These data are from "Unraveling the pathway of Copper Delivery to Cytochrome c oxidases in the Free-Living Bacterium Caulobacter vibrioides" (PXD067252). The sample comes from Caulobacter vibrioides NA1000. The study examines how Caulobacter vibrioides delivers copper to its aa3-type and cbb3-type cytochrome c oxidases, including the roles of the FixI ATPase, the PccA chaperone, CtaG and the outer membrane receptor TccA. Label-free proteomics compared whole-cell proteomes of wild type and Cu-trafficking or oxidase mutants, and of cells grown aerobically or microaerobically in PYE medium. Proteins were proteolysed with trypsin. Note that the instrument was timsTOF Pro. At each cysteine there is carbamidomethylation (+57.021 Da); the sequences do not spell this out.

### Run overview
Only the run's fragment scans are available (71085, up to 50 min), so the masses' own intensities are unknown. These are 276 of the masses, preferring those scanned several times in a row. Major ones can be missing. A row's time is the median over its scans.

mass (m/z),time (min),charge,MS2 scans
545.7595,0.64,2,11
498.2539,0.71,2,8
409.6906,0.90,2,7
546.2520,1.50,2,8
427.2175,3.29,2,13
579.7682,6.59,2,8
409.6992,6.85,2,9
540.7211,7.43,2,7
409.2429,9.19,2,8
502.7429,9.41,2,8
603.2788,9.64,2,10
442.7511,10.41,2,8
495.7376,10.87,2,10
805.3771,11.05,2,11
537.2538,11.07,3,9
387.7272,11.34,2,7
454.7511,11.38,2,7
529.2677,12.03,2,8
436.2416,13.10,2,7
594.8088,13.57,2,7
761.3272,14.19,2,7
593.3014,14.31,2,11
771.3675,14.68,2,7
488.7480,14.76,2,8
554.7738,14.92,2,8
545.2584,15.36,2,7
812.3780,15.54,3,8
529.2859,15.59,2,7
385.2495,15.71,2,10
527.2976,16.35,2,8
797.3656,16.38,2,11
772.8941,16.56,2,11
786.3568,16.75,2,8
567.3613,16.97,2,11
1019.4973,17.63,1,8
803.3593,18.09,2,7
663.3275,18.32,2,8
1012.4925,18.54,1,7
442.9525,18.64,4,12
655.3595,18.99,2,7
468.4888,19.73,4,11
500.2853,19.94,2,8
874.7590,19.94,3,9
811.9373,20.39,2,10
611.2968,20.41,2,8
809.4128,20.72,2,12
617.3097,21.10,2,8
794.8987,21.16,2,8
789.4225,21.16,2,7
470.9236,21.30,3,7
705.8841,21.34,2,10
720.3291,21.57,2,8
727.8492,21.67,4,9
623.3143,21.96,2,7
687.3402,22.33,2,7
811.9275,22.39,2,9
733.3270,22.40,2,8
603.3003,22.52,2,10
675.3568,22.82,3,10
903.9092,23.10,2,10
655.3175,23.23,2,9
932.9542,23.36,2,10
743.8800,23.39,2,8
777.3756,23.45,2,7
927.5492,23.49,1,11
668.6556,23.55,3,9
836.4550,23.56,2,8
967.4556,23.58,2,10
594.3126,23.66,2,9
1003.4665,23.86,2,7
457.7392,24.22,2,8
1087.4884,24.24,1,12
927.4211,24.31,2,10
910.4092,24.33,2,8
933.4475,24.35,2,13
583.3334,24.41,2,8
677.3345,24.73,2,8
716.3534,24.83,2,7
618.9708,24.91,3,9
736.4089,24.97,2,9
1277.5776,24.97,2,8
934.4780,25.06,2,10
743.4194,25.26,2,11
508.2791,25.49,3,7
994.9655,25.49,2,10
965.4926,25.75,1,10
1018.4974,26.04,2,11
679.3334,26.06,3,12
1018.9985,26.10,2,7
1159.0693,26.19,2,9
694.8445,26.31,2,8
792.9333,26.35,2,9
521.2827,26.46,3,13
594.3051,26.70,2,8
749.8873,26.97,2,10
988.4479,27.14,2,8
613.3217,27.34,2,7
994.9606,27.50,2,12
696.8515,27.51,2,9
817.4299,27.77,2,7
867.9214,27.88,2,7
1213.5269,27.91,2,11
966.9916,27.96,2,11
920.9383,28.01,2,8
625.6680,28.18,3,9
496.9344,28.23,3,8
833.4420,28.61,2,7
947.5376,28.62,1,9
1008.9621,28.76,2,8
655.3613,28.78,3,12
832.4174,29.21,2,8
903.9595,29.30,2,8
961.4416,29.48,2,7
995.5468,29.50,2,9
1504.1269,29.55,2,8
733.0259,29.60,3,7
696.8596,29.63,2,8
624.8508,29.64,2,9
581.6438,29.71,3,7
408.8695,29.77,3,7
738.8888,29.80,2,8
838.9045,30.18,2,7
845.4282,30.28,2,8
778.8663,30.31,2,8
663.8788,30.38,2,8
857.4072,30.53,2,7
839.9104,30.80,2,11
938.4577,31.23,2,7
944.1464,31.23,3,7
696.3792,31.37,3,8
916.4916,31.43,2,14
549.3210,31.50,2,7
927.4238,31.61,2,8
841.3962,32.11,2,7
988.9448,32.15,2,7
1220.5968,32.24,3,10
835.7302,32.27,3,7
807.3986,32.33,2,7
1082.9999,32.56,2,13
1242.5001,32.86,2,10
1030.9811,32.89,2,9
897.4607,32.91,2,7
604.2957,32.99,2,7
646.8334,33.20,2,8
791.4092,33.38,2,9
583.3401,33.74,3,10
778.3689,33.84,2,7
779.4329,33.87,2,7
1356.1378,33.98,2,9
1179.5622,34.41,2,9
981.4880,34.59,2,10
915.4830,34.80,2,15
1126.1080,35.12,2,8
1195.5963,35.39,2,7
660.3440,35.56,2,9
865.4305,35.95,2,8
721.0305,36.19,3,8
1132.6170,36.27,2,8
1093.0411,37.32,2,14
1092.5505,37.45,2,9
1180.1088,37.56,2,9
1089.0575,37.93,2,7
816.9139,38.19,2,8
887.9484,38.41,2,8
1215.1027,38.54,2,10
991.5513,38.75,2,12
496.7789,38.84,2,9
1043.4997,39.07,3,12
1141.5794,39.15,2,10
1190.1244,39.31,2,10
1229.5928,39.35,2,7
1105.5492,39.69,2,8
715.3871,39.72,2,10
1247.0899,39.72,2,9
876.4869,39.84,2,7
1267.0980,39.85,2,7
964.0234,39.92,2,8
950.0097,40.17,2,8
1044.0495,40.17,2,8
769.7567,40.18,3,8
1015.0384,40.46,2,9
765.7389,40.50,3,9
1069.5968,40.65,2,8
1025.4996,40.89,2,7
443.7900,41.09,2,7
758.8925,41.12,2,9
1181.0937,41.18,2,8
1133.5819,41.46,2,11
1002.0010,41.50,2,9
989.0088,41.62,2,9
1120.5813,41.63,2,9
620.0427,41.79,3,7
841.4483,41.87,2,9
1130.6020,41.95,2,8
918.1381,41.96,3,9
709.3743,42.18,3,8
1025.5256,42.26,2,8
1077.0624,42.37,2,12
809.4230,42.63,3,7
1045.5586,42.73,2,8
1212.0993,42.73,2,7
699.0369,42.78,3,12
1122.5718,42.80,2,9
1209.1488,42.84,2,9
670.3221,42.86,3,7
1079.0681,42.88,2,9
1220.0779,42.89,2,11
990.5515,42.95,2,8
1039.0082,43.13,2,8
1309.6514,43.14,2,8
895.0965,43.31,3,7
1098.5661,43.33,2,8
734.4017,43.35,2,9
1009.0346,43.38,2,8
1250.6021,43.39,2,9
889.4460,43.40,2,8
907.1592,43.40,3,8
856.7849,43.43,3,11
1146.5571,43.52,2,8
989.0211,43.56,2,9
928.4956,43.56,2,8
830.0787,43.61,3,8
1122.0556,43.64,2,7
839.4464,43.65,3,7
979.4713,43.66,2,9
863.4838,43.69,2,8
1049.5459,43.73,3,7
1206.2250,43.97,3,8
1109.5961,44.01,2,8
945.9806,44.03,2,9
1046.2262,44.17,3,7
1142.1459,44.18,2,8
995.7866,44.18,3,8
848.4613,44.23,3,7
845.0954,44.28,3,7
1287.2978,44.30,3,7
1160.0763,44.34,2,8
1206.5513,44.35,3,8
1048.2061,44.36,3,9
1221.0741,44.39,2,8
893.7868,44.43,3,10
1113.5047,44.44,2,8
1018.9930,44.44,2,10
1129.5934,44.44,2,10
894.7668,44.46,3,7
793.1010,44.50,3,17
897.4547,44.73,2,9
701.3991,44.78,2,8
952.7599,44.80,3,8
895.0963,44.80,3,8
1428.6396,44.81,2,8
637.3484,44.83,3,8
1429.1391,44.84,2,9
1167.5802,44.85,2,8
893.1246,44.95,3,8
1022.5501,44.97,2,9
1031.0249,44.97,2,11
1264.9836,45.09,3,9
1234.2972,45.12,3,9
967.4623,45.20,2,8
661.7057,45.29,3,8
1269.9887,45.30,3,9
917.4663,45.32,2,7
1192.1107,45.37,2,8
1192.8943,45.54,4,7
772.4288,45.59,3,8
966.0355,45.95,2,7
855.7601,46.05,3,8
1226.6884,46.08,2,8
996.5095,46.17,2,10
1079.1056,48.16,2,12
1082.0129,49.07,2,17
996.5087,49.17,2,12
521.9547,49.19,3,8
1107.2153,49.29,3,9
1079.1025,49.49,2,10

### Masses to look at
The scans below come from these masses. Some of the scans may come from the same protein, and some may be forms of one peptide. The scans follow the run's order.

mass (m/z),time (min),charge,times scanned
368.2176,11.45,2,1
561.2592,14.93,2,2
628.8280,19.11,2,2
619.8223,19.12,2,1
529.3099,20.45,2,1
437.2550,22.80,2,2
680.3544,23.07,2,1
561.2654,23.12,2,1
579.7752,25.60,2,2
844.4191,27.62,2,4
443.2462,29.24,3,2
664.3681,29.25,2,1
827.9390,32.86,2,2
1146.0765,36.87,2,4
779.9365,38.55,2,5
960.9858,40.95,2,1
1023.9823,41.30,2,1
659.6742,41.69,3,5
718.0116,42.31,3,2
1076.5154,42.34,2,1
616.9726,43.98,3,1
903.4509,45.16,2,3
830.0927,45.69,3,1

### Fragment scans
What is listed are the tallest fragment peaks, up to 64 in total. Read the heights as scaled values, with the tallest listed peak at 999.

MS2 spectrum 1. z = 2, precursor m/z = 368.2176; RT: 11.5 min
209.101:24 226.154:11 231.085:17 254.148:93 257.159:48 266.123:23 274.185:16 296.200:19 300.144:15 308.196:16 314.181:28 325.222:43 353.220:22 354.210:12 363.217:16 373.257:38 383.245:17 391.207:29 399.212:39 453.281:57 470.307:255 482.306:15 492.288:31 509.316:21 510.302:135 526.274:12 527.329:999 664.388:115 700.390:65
Plausible peptides:
  AHGPVVR (prob. 0.99)
Fragment ions: 209.101 [b2], 254.148 [internal GPV], 257.159 [y2-NH3], 266.123 [b3], 274.185 [y2], 353.220 [internal GPVV], 373.257 [y3], 391.207 [internal HGPV], 453.281 [y4-NH3], 470.307 [y4], 510.302 [y5-NH3], 527.329 [y5], 664.388 [y6]

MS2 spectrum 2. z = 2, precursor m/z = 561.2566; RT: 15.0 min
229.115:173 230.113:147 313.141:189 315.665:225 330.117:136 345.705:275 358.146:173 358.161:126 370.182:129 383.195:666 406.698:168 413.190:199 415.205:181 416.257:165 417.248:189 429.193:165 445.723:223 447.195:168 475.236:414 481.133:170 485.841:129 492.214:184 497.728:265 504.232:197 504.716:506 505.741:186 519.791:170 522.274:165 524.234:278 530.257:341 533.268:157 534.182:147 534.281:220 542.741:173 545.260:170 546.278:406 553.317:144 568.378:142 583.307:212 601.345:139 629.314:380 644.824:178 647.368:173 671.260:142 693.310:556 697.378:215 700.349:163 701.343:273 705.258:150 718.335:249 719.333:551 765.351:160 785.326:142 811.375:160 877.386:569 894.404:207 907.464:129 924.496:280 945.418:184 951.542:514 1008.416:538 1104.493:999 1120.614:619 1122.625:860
Plausible peptides:
  IDEAM(+15.99)AHYR (prob. 0.99)
Fragment ions: 229.115 [b2], 358.161 [b3], 429.193 [b4], 447.195 [y7^2], 475.236 [y3], 504.716 [y8^2], 546.278 [y4], 629.314 [y5-CH4SO], 693.310 [y5], 700.349 [y6-CH4SO], 1008.416 [y8]

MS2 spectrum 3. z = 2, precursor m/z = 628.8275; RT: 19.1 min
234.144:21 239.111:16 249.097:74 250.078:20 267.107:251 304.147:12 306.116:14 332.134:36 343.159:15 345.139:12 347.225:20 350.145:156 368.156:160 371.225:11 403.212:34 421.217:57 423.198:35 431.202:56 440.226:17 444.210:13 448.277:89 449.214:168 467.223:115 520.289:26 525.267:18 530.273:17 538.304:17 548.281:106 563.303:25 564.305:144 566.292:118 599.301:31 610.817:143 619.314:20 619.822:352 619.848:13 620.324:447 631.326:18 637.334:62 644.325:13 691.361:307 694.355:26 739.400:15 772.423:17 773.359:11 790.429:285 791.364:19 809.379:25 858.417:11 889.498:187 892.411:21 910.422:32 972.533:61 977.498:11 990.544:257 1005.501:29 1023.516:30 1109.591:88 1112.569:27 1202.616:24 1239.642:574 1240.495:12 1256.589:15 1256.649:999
Plausible peptides:
  EHTVVAGDTLSK (prob. 0.99)
Fragment ions: 234.144 [y2], 239.111 [a2], 249.097 [b2-H2O], 267.107 [b2], 343.159 [internal VAGD], 345.139 [internal AGDT], 347.225 [y3], 350.145 [b3-H2O], 368.156 [b3], 448.277 [y4], 449.214 [b4-H2O], 467.223 [b4], 548.281 [b5-H2O], 563.303 [y5], 564.305 [y11^2], 566.292 [b5], 619.314 [b6-H2O], 619.822 [p-H2O^2], 620.324 [y6], 637.334 [b6], 691.361 [y7], 694.355 [b7], 772.423 [y8-H2O], 790.429 [y8], 791.364 [b8-H2O], 809.379 [b8], 889.498 [y9], 892.411 [b9-H2O], 910.422 [b9], 972.533 [y10-H2O], 990.544 [y10], 1005.501 [b10-H2O], 1023.516 [b10], 1109.591 [y11-H2O], 1256.649 [p]

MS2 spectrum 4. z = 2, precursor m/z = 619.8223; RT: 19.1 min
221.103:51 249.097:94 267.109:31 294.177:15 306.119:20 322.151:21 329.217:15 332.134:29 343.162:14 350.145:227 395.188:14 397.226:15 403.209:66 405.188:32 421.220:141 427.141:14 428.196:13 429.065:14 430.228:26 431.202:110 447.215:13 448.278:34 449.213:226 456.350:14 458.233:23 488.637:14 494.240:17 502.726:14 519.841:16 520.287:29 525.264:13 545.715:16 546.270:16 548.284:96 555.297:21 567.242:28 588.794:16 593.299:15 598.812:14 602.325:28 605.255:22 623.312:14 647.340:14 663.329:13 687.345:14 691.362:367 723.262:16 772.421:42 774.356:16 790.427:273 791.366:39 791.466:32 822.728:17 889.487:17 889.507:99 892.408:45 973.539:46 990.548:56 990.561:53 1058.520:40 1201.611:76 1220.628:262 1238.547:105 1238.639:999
Against scan 3, this peptide measures about 18.01 Da lighter. Recurring here: scan 3's y4, y7, y8, y9 and y10. Moved by the same mass: that scan's b2 to 249.097, b3 to 350.145, b4 to 449.213, b5 to 548.284, b8 to 791.366.
Plausible peptides:
  (-18.01)-EHTVVAGDTLSK (prob. 0.65)
Fragment ions: 221.103 [a2], 249.097 [b2], 322.151 [a3], 329.217 [y3-H2O], 332.134 [b3-H2O], 343.162 [internal VAGD], 350.145 [b3], 421.220 [a4], 431.202 [b4-H2O], 448.278 [y4], 449.213 [b4], 494.240 [b10-H2O^2], 520.287 [a5], 546.270 [y5-NH3], 548.284 [b5], 555.297 [y11-H2O^2], 602.325 [y6-H2O], 691.362 [y7], 772.421 [y8-H2O], 790.427 [y8], 791.366 [b8], 889.507 [y9], 892.408 [b9], 990.548 [y10], 1238.639 [p]

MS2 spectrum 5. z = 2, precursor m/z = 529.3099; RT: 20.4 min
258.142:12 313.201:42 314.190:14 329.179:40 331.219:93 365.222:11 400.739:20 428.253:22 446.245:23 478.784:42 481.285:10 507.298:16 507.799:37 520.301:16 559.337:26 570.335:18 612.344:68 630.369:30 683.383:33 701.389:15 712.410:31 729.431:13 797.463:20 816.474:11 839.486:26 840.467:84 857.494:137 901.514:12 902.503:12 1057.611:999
Plausible peptides:
  TVGAVALDRR (prob. 0.99)
Fragment ions: 258.142 [b3], 314.190 [y2-NH3], 329.179 [b4], 331.219 [y2], 365.222 [y6^2], 400.739 [y7^2], 428.253 [b5], 446.245 [y3], 478.784 [y9^2], 481.285 [b6-H2O], 520.301 [p-H2O^2], 559.337 [y4], 630.369 [y5], 712.410 [y6-NH3], 729.431 [y6], 839.486 [y8-H2O], 840.467 [y8-NH3], 857.494 [y8], 1057.611 [p]

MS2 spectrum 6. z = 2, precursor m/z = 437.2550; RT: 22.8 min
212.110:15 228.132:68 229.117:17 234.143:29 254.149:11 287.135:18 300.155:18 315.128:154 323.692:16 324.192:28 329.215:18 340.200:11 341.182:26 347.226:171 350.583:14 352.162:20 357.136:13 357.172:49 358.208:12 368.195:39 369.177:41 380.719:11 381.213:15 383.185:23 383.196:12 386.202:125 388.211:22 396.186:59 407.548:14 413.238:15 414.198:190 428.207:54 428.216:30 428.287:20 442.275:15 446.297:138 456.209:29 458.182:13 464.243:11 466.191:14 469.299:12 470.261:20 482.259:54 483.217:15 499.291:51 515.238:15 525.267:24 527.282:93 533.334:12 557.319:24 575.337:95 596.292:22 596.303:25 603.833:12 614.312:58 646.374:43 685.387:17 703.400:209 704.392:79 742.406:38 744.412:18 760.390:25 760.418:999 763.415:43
Plausible peptides:
  IGGAEVLSK (prob. 0.99)
Fragment ions: 228.132 [b3], 229.117 [internal EV], 234.143 [y2], 300.155 [internal AEV], 315.128 [internal GGAE], 323.692 [y6^2], 329.215 [y3-H2O], 347.226 [y3], 380.719 [y8^2], 413.238 [internal AEVL], 428.216 [b5], 428.287 [y4-H2O], 446.297 [y4], 527.282 [b6], 557.319 [y5-H2O], 575.337 [y5], 646.374 [y6], 685.387 [y7-H2O], 703.400 [y7], 742.406 [y8-H2O], 760.418 [y8]

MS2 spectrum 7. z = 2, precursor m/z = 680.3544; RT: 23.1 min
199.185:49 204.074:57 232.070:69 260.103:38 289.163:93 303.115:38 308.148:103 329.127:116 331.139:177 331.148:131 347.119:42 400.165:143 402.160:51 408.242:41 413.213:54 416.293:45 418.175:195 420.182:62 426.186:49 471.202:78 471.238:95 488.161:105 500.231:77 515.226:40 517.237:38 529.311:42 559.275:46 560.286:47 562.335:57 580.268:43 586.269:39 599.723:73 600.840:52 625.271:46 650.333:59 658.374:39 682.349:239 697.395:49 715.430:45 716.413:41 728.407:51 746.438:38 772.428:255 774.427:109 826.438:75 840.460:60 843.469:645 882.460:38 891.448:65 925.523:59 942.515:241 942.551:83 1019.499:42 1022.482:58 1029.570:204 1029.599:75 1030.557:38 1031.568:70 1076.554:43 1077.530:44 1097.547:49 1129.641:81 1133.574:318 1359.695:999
Plausible peptides:
  CAVSVAGPSDLRK (prob. 0.90)
Fragment ions: 331.139 [b3], 400.165 [b4-H2O], 416.293 [y3], 418.175 [b4], 517.237 [b5], 697.395 [y6-H2O], 772.428 [y7], 826.438 [y8-NH3], 843.469 [y8], 925.523 [y9-NH3], 942.551 [y9], 1029.570 [y10], 1359.695 [p]

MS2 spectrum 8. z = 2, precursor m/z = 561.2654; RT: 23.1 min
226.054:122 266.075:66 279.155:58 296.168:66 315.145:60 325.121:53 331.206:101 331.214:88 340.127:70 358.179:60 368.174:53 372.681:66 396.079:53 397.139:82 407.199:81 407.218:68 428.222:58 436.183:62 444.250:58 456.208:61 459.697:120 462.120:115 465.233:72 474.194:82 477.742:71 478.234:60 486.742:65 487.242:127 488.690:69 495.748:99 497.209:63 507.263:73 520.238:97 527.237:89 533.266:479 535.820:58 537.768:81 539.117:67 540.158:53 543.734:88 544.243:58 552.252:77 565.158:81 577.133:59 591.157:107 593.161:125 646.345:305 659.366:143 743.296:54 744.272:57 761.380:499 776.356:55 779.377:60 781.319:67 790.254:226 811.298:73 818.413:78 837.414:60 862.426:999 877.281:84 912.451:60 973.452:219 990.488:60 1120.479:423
Plausible peptides:
  MQTDLSDGVR (prob. 0.99)
Fragment ions: 331.206 [y3], 372.681 [y7-NH3^2], 428.222 [y4-H2O], 486.742 [y9-H2O^2], 487.242 [y9-NH3^2], 495.748 [y9^2], 533.266 [y5], 552.252 [p-H2O^2], 646.345 [y6], 761.380 [y7], 862.426 [y8], 973.452 [y9-NH3], 990.488 [y9]

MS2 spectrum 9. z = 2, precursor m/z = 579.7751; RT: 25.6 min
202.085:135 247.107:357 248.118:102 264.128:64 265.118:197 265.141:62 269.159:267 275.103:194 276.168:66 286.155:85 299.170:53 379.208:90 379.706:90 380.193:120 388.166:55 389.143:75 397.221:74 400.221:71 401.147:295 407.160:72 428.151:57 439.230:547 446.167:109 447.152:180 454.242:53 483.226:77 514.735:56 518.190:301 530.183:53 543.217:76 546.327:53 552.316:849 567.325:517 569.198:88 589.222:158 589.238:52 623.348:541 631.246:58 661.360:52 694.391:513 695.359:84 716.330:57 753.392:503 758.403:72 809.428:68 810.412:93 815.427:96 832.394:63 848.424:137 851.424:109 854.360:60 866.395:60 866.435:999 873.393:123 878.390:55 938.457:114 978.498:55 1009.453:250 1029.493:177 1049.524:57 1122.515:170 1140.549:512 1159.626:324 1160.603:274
Plausible peptides:
  EYGDAALYTR (prob. 0.99)
Fragment ions: 265.118 [a2], 275.103 [b2-H2O], 276.168 [y2], 407.160 [internal YGDA], 439.230 [y3], 447.152 [b4-H2O], 518.190 [b5-H2O], 552.316 [y4], 589.222 [b6-H2O], 623.348 [y5], 694.391 [y6], 809.428 [y7], 848.424 [y8-H2O], 866.435 [y8], 1029.493 [y9]

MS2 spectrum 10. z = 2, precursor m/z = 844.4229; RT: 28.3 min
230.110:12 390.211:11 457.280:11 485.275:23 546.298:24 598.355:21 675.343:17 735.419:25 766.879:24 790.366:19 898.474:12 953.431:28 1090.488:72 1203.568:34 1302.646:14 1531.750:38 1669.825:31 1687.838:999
Plausible peptides:
  GVTQVIHYDEGVGTGR (prob. 0.99)
Fragment ions: 390.211 [y4], 485.275 [b5], 546.298 [y6], 598.355 [b6], 675.343 [y7], 735.419 [b7], 790.366 [y8], 898.474 [b8], 953.431 [y9], 1090.488 [y10], 1203.568 [y11], 1302.646 [y12], 1531.750 [y14], 1687.838 [p]

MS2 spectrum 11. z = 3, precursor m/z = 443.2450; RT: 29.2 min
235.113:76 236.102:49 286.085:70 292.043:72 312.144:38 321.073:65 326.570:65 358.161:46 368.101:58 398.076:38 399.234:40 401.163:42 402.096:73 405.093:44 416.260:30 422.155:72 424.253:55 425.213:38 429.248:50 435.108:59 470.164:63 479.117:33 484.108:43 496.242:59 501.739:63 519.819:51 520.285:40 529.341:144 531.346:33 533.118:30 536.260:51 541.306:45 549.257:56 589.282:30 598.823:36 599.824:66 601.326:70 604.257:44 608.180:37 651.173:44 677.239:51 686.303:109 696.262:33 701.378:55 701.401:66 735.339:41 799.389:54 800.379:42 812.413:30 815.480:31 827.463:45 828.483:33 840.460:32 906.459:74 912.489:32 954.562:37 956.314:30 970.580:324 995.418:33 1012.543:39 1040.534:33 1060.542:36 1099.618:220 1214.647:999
Plausible peptides:
  IDEIRGDILQR (prob. 0.90)
Fragment ions: 358.161 [b3], 399.234 [y3-NH3], 416.260 [y3], 429.248 [y7^2], 529.341 [y4], 541.306 [y9-H2O^2], 598.823 [y10-H2O^2], 701.401 [y6], 799.389 [b7], 840.460 [y7-NH3], 912.489 [b8], 970.580 [y8], 1099.618 [y9], 1214.647 [y10]

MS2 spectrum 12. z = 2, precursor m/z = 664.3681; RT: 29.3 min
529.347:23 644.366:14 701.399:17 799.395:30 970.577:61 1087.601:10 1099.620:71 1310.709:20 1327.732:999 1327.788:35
Same neutral mass as scan 11, in a different charge state and at about the same time. Recurring here: that scan's b7, y4, y6, y8 and y9.
Plausible peptides:
  IDEIRGDILQR (prob. 0.99)
Fragment ions: 529.347 [y4], 644.366 [y5], 701.399 [y6], 799.395 [b7], 970.577 [y8], 1099.620 [y9], 1327.732 [p]

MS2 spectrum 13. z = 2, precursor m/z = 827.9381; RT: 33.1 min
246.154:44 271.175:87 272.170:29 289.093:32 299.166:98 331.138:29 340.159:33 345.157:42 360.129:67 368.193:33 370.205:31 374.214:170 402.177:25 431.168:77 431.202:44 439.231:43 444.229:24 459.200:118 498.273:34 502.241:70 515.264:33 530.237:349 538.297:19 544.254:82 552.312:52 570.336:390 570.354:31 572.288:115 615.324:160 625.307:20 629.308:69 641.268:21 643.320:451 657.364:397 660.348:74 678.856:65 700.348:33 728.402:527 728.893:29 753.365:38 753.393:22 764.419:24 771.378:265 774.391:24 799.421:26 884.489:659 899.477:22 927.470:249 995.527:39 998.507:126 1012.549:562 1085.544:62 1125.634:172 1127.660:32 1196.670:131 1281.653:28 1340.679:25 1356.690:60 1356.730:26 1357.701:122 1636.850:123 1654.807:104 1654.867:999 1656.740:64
Plausible peptides:
  AGAVCAIQGVASPVGAAR (prob. 0.99)
Fragment ions: 246.154 [y2], 271.175 [a4], 299.166 [b4], 345.157 [internal CAI], 370.205 [internal AIQG], 374.214 [y4], 402.177 [internal AVCA], 431.202 [a5], 444.229 [internal VCAI], 459.200 [b5], 502.241 [a6], 530.237 [b6], 570.336 [y6], 615.324 [a7], 625.307 [b7-H2O], 643.320 [b7], 657.364 [y7], 678.856 [y14^2], 728.402 [y8], 753.365 [b8-H2O], 771.378 [b8], 884.489 [y10], 899.477 [a10], 927.470 [b10], 995.527 [y11-NH3], 998.507 [b11], 1012.549 [y11], 1085.544 [b12], 1125.634 [y12], 1196.670 [y13], 1281.653 [b14], 1356.690 [y14], 1654.867 [p]

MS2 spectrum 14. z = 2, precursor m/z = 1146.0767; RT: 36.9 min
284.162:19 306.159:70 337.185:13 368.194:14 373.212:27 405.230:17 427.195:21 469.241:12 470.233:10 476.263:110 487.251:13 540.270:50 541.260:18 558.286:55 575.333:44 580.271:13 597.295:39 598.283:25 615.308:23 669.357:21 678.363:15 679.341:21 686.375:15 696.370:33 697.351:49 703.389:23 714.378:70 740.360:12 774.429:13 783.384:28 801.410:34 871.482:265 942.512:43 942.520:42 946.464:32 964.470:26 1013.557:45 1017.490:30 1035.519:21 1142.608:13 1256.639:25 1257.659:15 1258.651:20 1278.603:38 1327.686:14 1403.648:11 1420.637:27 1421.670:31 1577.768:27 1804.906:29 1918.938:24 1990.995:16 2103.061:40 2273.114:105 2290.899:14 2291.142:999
Plausible peptides:
  STLANAGVSYANEAAPAGAVAVMR (prob. 0.99)
Fragment ions: 284.162 [b3-H2O], 306.159 [y2], 373.212 [b4], 405.230 [y3], 469.241 [b5-H2O], 470.233 [b5-NH3], 476.263 [y4], 487.251 [b5], 540.270 [b6-H2O], 541.260 [b6-NH3], 558.286 [b6], 575.333 [y5], 597.295 [b7-H2O], 598.283 [b7-NH3], 615.308 [b7], 686.375 [y7-NH3], 696.370 [b8-H2O], 697.351 [b8-NH3], 703.389 [y7], 714.378 [b8], 774.429 [y8], 801.410 [b9], 871.482 [y9], 942.520 [y10], 946.464 [b10-H2O], 964.470 [b10], 1013.557 [y11], 1017.490 [b11-H2O], 1035.519 [b11], 1142.608 [y12], 1256.639 [y13], 1278.603 [b13], 1327.686 [y14], 1403.648 [b15-NH3], 1577.768 [y16], 1804.906 [y19], 1918.938 [y20], 2103.061 [y22], 2291.142 [p]

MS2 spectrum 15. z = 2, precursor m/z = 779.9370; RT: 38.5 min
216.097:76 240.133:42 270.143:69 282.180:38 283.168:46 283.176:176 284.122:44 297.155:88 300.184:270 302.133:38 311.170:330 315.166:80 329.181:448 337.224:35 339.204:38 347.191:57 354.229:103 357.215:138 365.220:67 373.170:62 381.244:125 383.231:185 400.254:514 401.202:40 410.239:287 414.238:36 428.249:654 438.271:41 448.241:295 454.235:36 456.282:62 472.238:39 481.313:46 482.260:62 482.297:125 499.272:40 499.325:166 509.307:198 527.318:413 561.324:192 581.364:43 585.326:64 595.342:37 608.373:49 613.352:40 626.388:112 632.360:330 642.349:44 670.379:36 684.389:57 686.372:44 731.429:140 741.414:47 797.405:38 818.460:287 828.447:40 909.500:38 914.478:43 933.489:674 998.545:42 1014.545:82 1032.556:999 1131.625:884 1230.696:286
Plausible peptides:
  AGSLVVVDSVALTEAK (prob. 0.99)
Fragment ions: 216.097 [b3], 284.122 [internal VDS-H2O], 302.133 [internal VDS], 311.170 [b4-H2O], 329.181 [b4], 347.191 [y3], 357.215 [internal GSLV], 373.170 [internal DSVA], 400.254 [a5], 401.202 [internal VVDS], 410.239 [b5-H2O], 428.249 [b5], 448.241 [y4], 499.325 [a6], 509.307 [b6-H2O], 527.318 [b6], 561.324 [y5], 608.373 [b7-H2O], 626.388 [b7], 632.360 [y6], 731.429 [y7], 741.414 [b8], 818.460 [y8], 828.447 [b9], 909.500 [b10-H2O], 933.489 [y9], 998.545 [b11], 1014.545 [y10-H2O], 1032.556 [y10], 1131.625 [y11], 1230.696 [y12]

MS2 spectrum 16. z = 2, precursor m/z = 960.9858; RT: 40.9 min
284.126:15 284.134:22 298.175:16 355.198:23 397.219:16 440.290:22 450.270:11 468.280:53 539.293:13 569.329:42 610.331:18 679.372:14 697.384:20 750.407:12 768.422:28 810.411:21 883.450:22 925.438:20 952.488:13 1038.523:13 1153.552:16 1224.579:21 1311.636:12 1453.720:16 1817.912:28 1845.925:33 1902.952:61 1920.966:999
Plausible peptides:
  TPVGLTQADIDAEAAALAHG (prob. 0.99)
Fragment ions: 284.134 [y3], 298.175 [b3], 355.198 [b4], 397.219 [y4], 450.270 [b5-H2O], 468.280 [b5], 539.293 [y6], 569.329 [b6], 610.331 [y7], 679.372 [b7-H2O], 697.384 [b7], 750.407 [b8-H2O], 768.422 [b8], 810.411 [y9], 883.450 [b9], 925.438 [y10], 952.488 [p-NH3^2], 1038.523 [y11], 1153.552 [y12], 1224.579 [y13], 1311.636 [b13], 1453.720 [b15], 1845.925 [b19], 1920.966 [p]

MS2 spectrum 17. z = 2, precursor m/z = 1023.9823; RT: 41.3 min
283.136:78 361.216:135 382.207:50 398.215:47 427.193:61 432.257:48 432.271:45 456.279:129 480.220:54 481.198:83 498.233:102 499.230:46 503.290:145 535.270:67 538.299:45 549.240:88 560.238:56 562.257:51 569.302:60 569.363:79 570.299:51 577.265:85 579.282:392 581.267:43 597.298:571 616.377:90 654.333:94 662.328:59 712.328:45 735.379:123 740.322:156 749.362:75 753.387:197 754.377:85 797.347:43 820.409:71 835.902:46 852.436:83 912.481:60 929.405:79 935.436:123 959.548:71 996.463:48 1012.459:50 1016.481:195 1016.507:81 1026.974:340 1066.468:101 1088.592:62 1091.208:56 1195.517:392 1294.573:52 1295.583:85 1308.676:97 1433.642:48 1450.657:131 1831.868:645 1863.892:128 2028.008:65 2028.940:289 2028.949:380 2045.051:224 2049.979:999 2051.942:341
Plausible peptides:
  GSAPNAVGVVEMDASIMDGAR (prob. 0.99)
Fragment ions: 382.207 [internal PNAV], 427.193 [b5], 480.220 [b6-H2O], 481.198 [b6-NH3], 498.233 [b6], 538.299 [internal PNAVGV], 549.240 [y5], 569.302 [a7], 579.282 [b7-H2O], 597.298 [b7], 662.328 [y6], 735.379 [b9-H2O], 749.362 [y7], 753.387 [b9], 820.409 [y8], 935.436 [y9], 1066.468 [y10], 1195.517 [y11], 1294.573 [y12], 1433.642 [y14-NH3], 1450.657 [y14], 1831.868 [y18]
Probably co-isolated: AIYDNYGYETEILAASVR, 2+, precursor 1024.50. Ions: 432.257 [y4], 503.290 [y5], 577.265 [b5], 616.377 [y6], 740.322 [b6], 797.347 [b7], 959.548 [y9], 1088.592 [y10], 1308.676 [y12]

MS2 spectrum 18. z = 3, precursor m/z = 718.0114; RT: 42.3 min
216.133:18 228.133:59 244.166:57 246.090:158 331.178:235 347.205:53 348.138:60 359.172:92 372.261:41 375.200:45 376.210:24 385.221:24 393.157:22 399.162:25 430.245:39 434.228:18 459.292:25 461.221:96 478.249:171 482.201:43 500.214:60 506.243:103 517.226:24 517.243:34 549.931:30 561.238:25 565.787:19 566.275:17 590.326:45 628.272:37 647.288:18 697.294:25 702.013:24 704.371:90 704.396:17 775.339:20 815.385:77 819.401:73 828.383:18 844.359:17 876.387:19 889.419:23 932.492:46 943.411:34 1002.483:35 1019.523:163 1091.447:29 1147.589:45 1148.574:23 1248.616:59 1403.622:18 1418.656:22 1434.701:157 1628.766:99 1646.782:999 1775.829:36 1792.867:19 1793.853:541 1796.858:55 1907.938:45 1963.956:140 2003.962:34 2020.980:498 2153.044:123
Plausible peptides:
  MGGLFPDWTQSIDNMSKPK (prob. 0.99)
Fragment ions: 216.133 [internal SK], 228.133 [internal GGL], 244.166 [y2], 246.090 [b3], 331.178 [a4], 359.172 [b4], 372.261 [y3], 375.200 [internal GGLF], 459.292 [y4], 461.221 [internal NMSK], 478.249 [a5], 500.214 [internal PDWT], 506.243 [b5], 590.326 [y5], 628.272 [internal PDWTQ], 704.371 [y6], 815.385 [y14-NH3^2], 819.401 [y7], 932.492 [y8], 1002.483 [y9-NH3], 1019.523 [y9], 1248.616 [y11], 1434.701 [y12], 1628.766 [y14-H2O], 1646.782 [y14], 1775.829 [y15-H2O], 1793.853 [y15], 1963.956 [y17], 2003.962 [y18-NH3], 2020.980 [y18]

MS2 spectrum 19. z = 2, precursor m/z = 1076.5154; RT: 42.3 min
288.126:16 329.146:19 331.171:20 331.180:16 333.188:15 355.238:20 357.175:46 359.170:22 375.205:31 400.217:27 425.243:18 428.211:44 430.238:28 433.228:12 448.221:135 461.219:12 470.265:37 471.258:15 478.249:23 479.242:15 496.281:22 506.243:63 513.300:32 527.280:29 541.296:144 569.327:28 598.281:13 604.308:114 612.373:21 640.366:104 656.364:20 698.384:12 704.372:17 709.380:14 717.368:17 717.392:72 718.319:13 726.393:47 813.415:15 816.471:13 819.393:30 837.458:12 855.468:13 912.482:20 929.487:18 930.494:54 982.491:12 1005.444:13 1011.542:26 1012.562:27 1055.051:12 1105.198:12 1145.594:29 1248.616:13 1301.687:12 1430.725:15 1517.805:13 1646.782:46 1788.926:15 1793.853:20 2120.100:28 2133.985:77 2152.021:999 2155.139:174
The same neutral mass as scan 18, in a different charge state and at about the same time. Recurring here: that scan's b4, b5, y6, y7, y11, y14 and y15.
Plausible peptides:
  MGGLFPDWTQSIDNMSKPK (prob. 0.90)
Fragment ions: 331.180 [a4], 355.238 [y3-NH3], 359.170 [b4], 478.249 [a5], 506.243 [b5], 704.372 [y6], 718.319 [b7], 819.393 [y7], 982.491 [y17^2], 1005.444 [b9], 1248.616 [y11], 1646.782 [y14], 1793.853 [y15], 2152.021 [p]

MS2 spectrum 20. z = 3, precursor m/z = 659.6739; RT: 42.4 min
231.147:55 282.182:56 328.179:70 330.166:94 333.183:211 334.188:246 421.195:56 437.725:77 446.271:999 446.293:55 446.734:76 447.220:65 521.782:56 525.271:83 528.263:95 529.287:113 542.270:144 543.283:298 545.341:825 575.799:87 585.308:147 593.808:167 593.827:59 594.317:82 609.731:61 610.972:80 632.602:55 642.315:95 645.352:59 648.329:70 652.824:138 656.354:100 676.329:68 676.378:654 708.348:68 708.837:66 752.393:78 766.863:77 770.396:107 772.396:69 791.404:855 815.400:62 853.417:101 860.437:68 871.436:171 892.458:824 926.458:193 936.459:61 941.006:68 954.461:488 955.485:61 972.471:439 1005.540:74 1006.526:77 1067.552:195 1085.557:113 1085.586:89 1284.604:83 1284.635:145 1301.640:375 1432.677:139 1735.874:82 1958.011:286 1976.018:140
Plausible peptides:
  KHEFLDTTLTDMVLSAR (prob. 0.99)
Fragment ions: 328.179 [b5^2], 330.166 [internal LDT], 333.183 [y3], 437.725 [y8-H2O^2], 446.271 [y4], 446.734 [y8^2], 542.270 [b4], 543.283 [b9^2], 545.341 [y5], 593.808 [b10^2], 642.315 [b11-H2O^2], 652.824 [y12-H2O^2], 676.378 [y6], 770.396 [b6], 791.404 [y7], 853.417 [b7-H2O], 871.436 [b7], 892.458 [y8], 954.461 [b8-H2O], 972.471 [b8], 1005.540 [y9], 1067.552 [b9-H2O], 1085.557 [b9], 1284.604 [b11-NH3], 1301.640 [b11], 1432.677 [b12]

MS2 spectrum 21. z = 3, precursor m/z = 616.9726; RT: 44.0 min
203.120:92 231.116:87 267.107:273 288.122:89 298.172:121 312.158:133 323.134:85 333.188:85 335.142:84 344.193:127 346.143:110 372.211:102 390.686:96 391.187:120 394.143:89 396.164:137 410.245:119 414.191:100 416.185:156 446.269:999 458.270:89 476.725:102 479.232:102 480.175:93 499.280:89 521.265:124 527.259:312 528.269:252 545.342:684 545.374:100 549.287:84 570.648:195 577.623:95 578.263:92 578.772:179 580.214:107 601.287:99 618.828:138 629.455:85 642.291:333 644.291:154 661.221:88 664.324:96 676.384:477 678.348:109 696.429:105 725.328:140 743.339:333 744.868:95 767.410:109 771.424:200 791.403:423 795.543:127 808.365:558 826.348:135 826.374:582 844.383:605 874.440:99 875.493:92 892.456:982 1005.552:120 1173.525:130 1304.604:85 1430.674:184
Relative to scan 20, the neutral mass is about 128.10 Da lighter. The peaks in common include that scan's y3, y4, y5, y6, y7, y8 and y9. Shifted by that mass, divided by the ion's charge: that scan's b6 to 642.291 (b5 here), b7 to 743.339 (b6 here), b8 to 844.383 (b7 here), b9^2 to 479.232 (b8^2 here), b11 to 1173.525 (b10 here).
Plausible peptides:
  HEFLDTTLTDMVLSAR (prob. 0.90)
Fragment ions: 203.120 [internal MV-CO], 231.116 [internal MV], 267.107 [b2], 333.188 [y3], 346.143 [internal DMV], 396.164 [b3-H2O], 446.269 [y4], 479.232 [b8^2], 527.259 [b4], 545.342 [y5], 578.263 [b10-H2O^2], 642.291 [b5], 676.384 [y6], 725.328 [b6-H2O], 743.339 [b6], 791.403 [y7], 826.374 [b7-H2O], 844.383 [b7], 874.440 [y8-H2O], 892.456 [y8], 1005.552 [y9], 1173.525 [b10], 1304.604 [b11]

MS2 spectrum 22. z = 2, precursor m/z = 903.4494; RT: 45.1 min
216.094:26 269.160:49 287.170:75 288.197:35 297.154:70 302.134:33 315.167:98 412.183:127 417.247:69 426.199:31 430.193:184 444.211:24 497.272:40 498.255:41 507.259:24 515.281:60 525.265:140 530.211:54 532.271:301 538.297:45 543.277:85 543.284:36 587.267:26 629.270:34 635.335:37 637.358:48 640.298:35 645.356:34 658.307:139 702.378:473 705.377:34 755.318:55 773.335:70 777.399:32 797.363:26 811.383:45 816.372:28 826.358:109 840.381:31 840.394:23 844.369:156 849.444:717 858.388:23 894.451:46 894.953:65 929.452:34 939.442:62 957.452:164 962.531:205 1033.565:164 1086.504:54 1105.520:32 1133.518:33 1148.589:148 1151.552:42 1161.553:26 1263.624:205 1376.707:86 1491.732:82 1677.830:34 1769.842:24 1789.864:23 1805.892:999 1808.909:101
Plausible peptides:
  AGSVDLDDAIFGIDEIR (prob. 0.99)
Fragment ions: 287.170 [a4], 297.154 [b4-H2O], 302.134 [internal SVD], 315.167 [b4], 412.183 [b5-H2O], 417.247 [y3], 430.193 [b5], 515.281 [a6], 525.265 [b6-H2O], 532.271 [y4], 543.277 [b6], 640.298 [b7-H2O], 645.356 [y5], 658.307 [b7], 702.378 [y6], 755.318 [b8-H2O], 773.335 [b8], 816.372 [a9], 826.358 [b9-H2O], 844.369 [b9], 849.444 [y7], 894.451 [p-H2O^2], 894.953 [p-H2O^2 iso1], 929.452 [a10], 939.442 [b10-H2O], 957.452 [b10], 962.531 [y8], 1033.565 [y9], 1086.504 [b11-H2O], 1148.589 [y10], 1161.553 [b12], 1263.624 [y11], 1376.707 [y12], 1491.732 [y13], 1677.830 [y15], 1805.892 [p]

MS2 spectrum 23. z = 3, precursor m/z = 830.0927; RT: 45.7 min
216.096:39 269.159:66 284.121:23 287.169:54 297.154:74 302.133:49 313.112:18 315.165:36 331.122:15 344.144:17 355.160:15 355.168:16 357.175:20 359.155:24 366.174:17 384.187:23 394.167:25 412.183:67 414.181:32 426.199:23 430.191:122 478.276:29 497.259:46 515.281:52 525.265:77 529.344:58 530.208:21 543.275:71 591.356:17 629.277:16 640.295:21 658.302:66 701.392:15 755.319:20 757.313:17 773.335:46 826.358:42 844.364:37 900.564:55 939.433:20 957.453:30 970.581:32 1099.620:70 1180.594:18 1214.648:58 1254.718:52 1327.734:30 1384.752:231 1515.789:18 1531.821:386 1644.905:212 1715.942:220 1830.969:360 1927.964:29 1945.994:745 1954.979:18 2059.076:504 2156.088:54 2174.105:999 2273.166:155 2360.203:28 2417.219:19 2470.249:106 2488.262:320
Relative to scan 22, this peptide measures about 682.37 Da heavier. Recurring here: scan 22's b4, b5, b6, b7, b8, b9 and b10. Shifted by that mass: that scan's y3 to 1099.620 (y9 here), y4 to 1214.648 (y10 here), y5 to 1327.734 (y11 here), y6 to 1384.752 (y12 here), y7 to 1531.821 (y13 here).
Plausible peptides:
  AGSVDLDDAIFGIDEIRGDILQR (prob. 0.99)
Fragment ions: 216.096 [b3], 284.121 [internal SVD-H2O], 287.169 [a4], 297.154 [b4-H2O], 302.133 [internal SVD], 315.165 [b4], 344.144 [internal DLD], 359.155 [internal GSVD], 412.183 [b5-H2O], 430.191 [b5], 515.281 [a6], 525.265 [b6-H2O], 529.344 [y4], 543.275 [b6], 640.295 [b7-H2O], 658.302 [b7], 701.392 [y6], 755.319 [b8-H2O], 773.335 [b8], 826.358 [b9-H2O], 844.364 [b9], 939.433 [b10-H2O], 957.453 [b10], 970.581 [y8], 1099.620 [y9], 1180.594 [y21^2], 1214.648 [y10], 1327.734 [y11], 1384.752 [y12], 1531.821 [y13], 1644.905 [y14], 1715.942 [y15], 1830.969 [y16], 1927.964 [y17-H2O], 1945.994 [y17], 2059.076 [y18], 2156.088 [y19-H2O], 2174.105 [y19], 2273.166 [y20], 2360.203 [y21], 2417.219 [y22], 2488.262 [p]

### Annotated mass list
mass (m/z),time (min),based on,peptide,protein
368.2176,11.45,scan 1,AHGPVVR,rplD
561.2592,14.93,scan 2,IDEAM(+15.99)AHYR,Potassium binding protein Kbp (A0A0H3C9Z0)
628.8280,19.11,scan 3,EHTVVAGDTLSK,Potassium binding protein Kbp (A0A0H3C9Z0)
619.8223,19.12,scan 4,(-18.01)-EHTVVAGDTLSK (uncertain),"Potassium binding protein Kbp (A0A0H3C9Z0), if the peptide is right"
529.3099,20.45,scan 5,TVGAVALDRR,Isoaspartyl peptidase (A0A0H3C7D4)
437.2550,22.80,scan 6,IGGAEVLSK,Major facilitator superfamily transporter (A0A0H3C3L7)
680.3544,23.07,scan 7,CAVSVAGPSDLRK,Acylamino-acid-releasing enzyme (A0A0H3C6H0)
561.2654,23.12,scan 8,MQTDLSDGVR,Acylamino-acid-releasing enzyme (A0A0H3C6H0)
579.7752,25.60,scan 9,EYGDAALYTR,Potassium binding protein Kbp (A0A0H3C9Z0)
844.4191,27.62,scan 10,GVTQVIHYDEGVGTGR,Potassium binding protein Kbp (A0A0H3C9Z0)
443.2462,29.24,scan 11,IDEIRGDILQR,rplD
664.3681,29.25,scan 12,IDEIRGDILQR,rplD
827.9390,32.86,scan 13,AGAVCAIQGVASPVGAAR,Isoaspartyl peptidase (A0A0H3C7D4)
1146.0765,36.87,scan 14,STLANAGVSYANEAAPAGAVAVMR,Major facilitator superfamily transporter (A0A0H3C3L7)
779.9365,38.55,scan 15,AGSLVVVDSVALTEAK,rplD
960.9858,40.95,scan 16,TPVGLTQADIDAEAAALAHG,Isoaspartyl peptidase (A0A0H3C7D4)
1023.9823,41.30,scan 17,GSAPNAVGVVEMDASIMDGAR,Isoaspartyl peptidase (A0A0H3C7D4)
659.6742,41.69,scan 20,KHEFLDTTLTDMVLSAR,Potassium binding protein Kbp (A0A0H3C9Z0)
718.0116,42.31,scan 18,MGGLFPDWTQSIDNMSKPK,Potassium binding protein Kbp (A0A0H3C9Z0)
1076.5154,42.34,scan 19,MGGLFPDWTQSIDNMSKPK,Potassium binding protein Kbp (A0A0H3C9Z0)
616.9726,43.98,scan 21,HEFLDTTLTDMVLSAR,Potassium binding protein Kbp (A0A0H3C9Z0)
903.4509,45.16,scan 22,AGSVDLDDAIFGIDEIR,rplD
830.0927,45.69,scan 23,AGSVDLDDAIFGIDEIRGDILQR,rplD

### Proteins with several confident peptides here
- Scans 1, 11, 12, 15, 22 and 23: 5 peptides of Large ribosomal subunit protein uL4 (rplD, B8H4D5). These scans cover residues 13-35, 89-95 and 120-135 of its 212 residues.
- Scans 2, 3, 9, 10, 18, 19, 20 and 21: 7 peptides of Potassium binding protein Kbp (CCNA_02779, A0A0H3C9Z0). These scans cover residues 37-52, 119-127, 205-221, 307-325, 397-408 and 413-422 of its 454 residues. Scan 4 may belong here too.
- Scans 5, 13, 16 and 17: 4 peptides of Isoaspartyl peptidase (CCNA_00612, A0A0H3C7D4). These scans cover residues 68-88, 91-108 and 145-174 of its 294 residues.
- Scans 6 and 14: 2 peptides of Major facilitator superfamily transporter (CCNA_00025, A0A0H3C3L7). These scans cover residues 379-411 of its 550 residues.
- Scans 7 and 8: 2 peptides of Acylamino-acid-releasing enzyme (CCNA_01100, A0A0H3C6H0). These scans cover residues 467-476 and 514-526 of its 642 residues.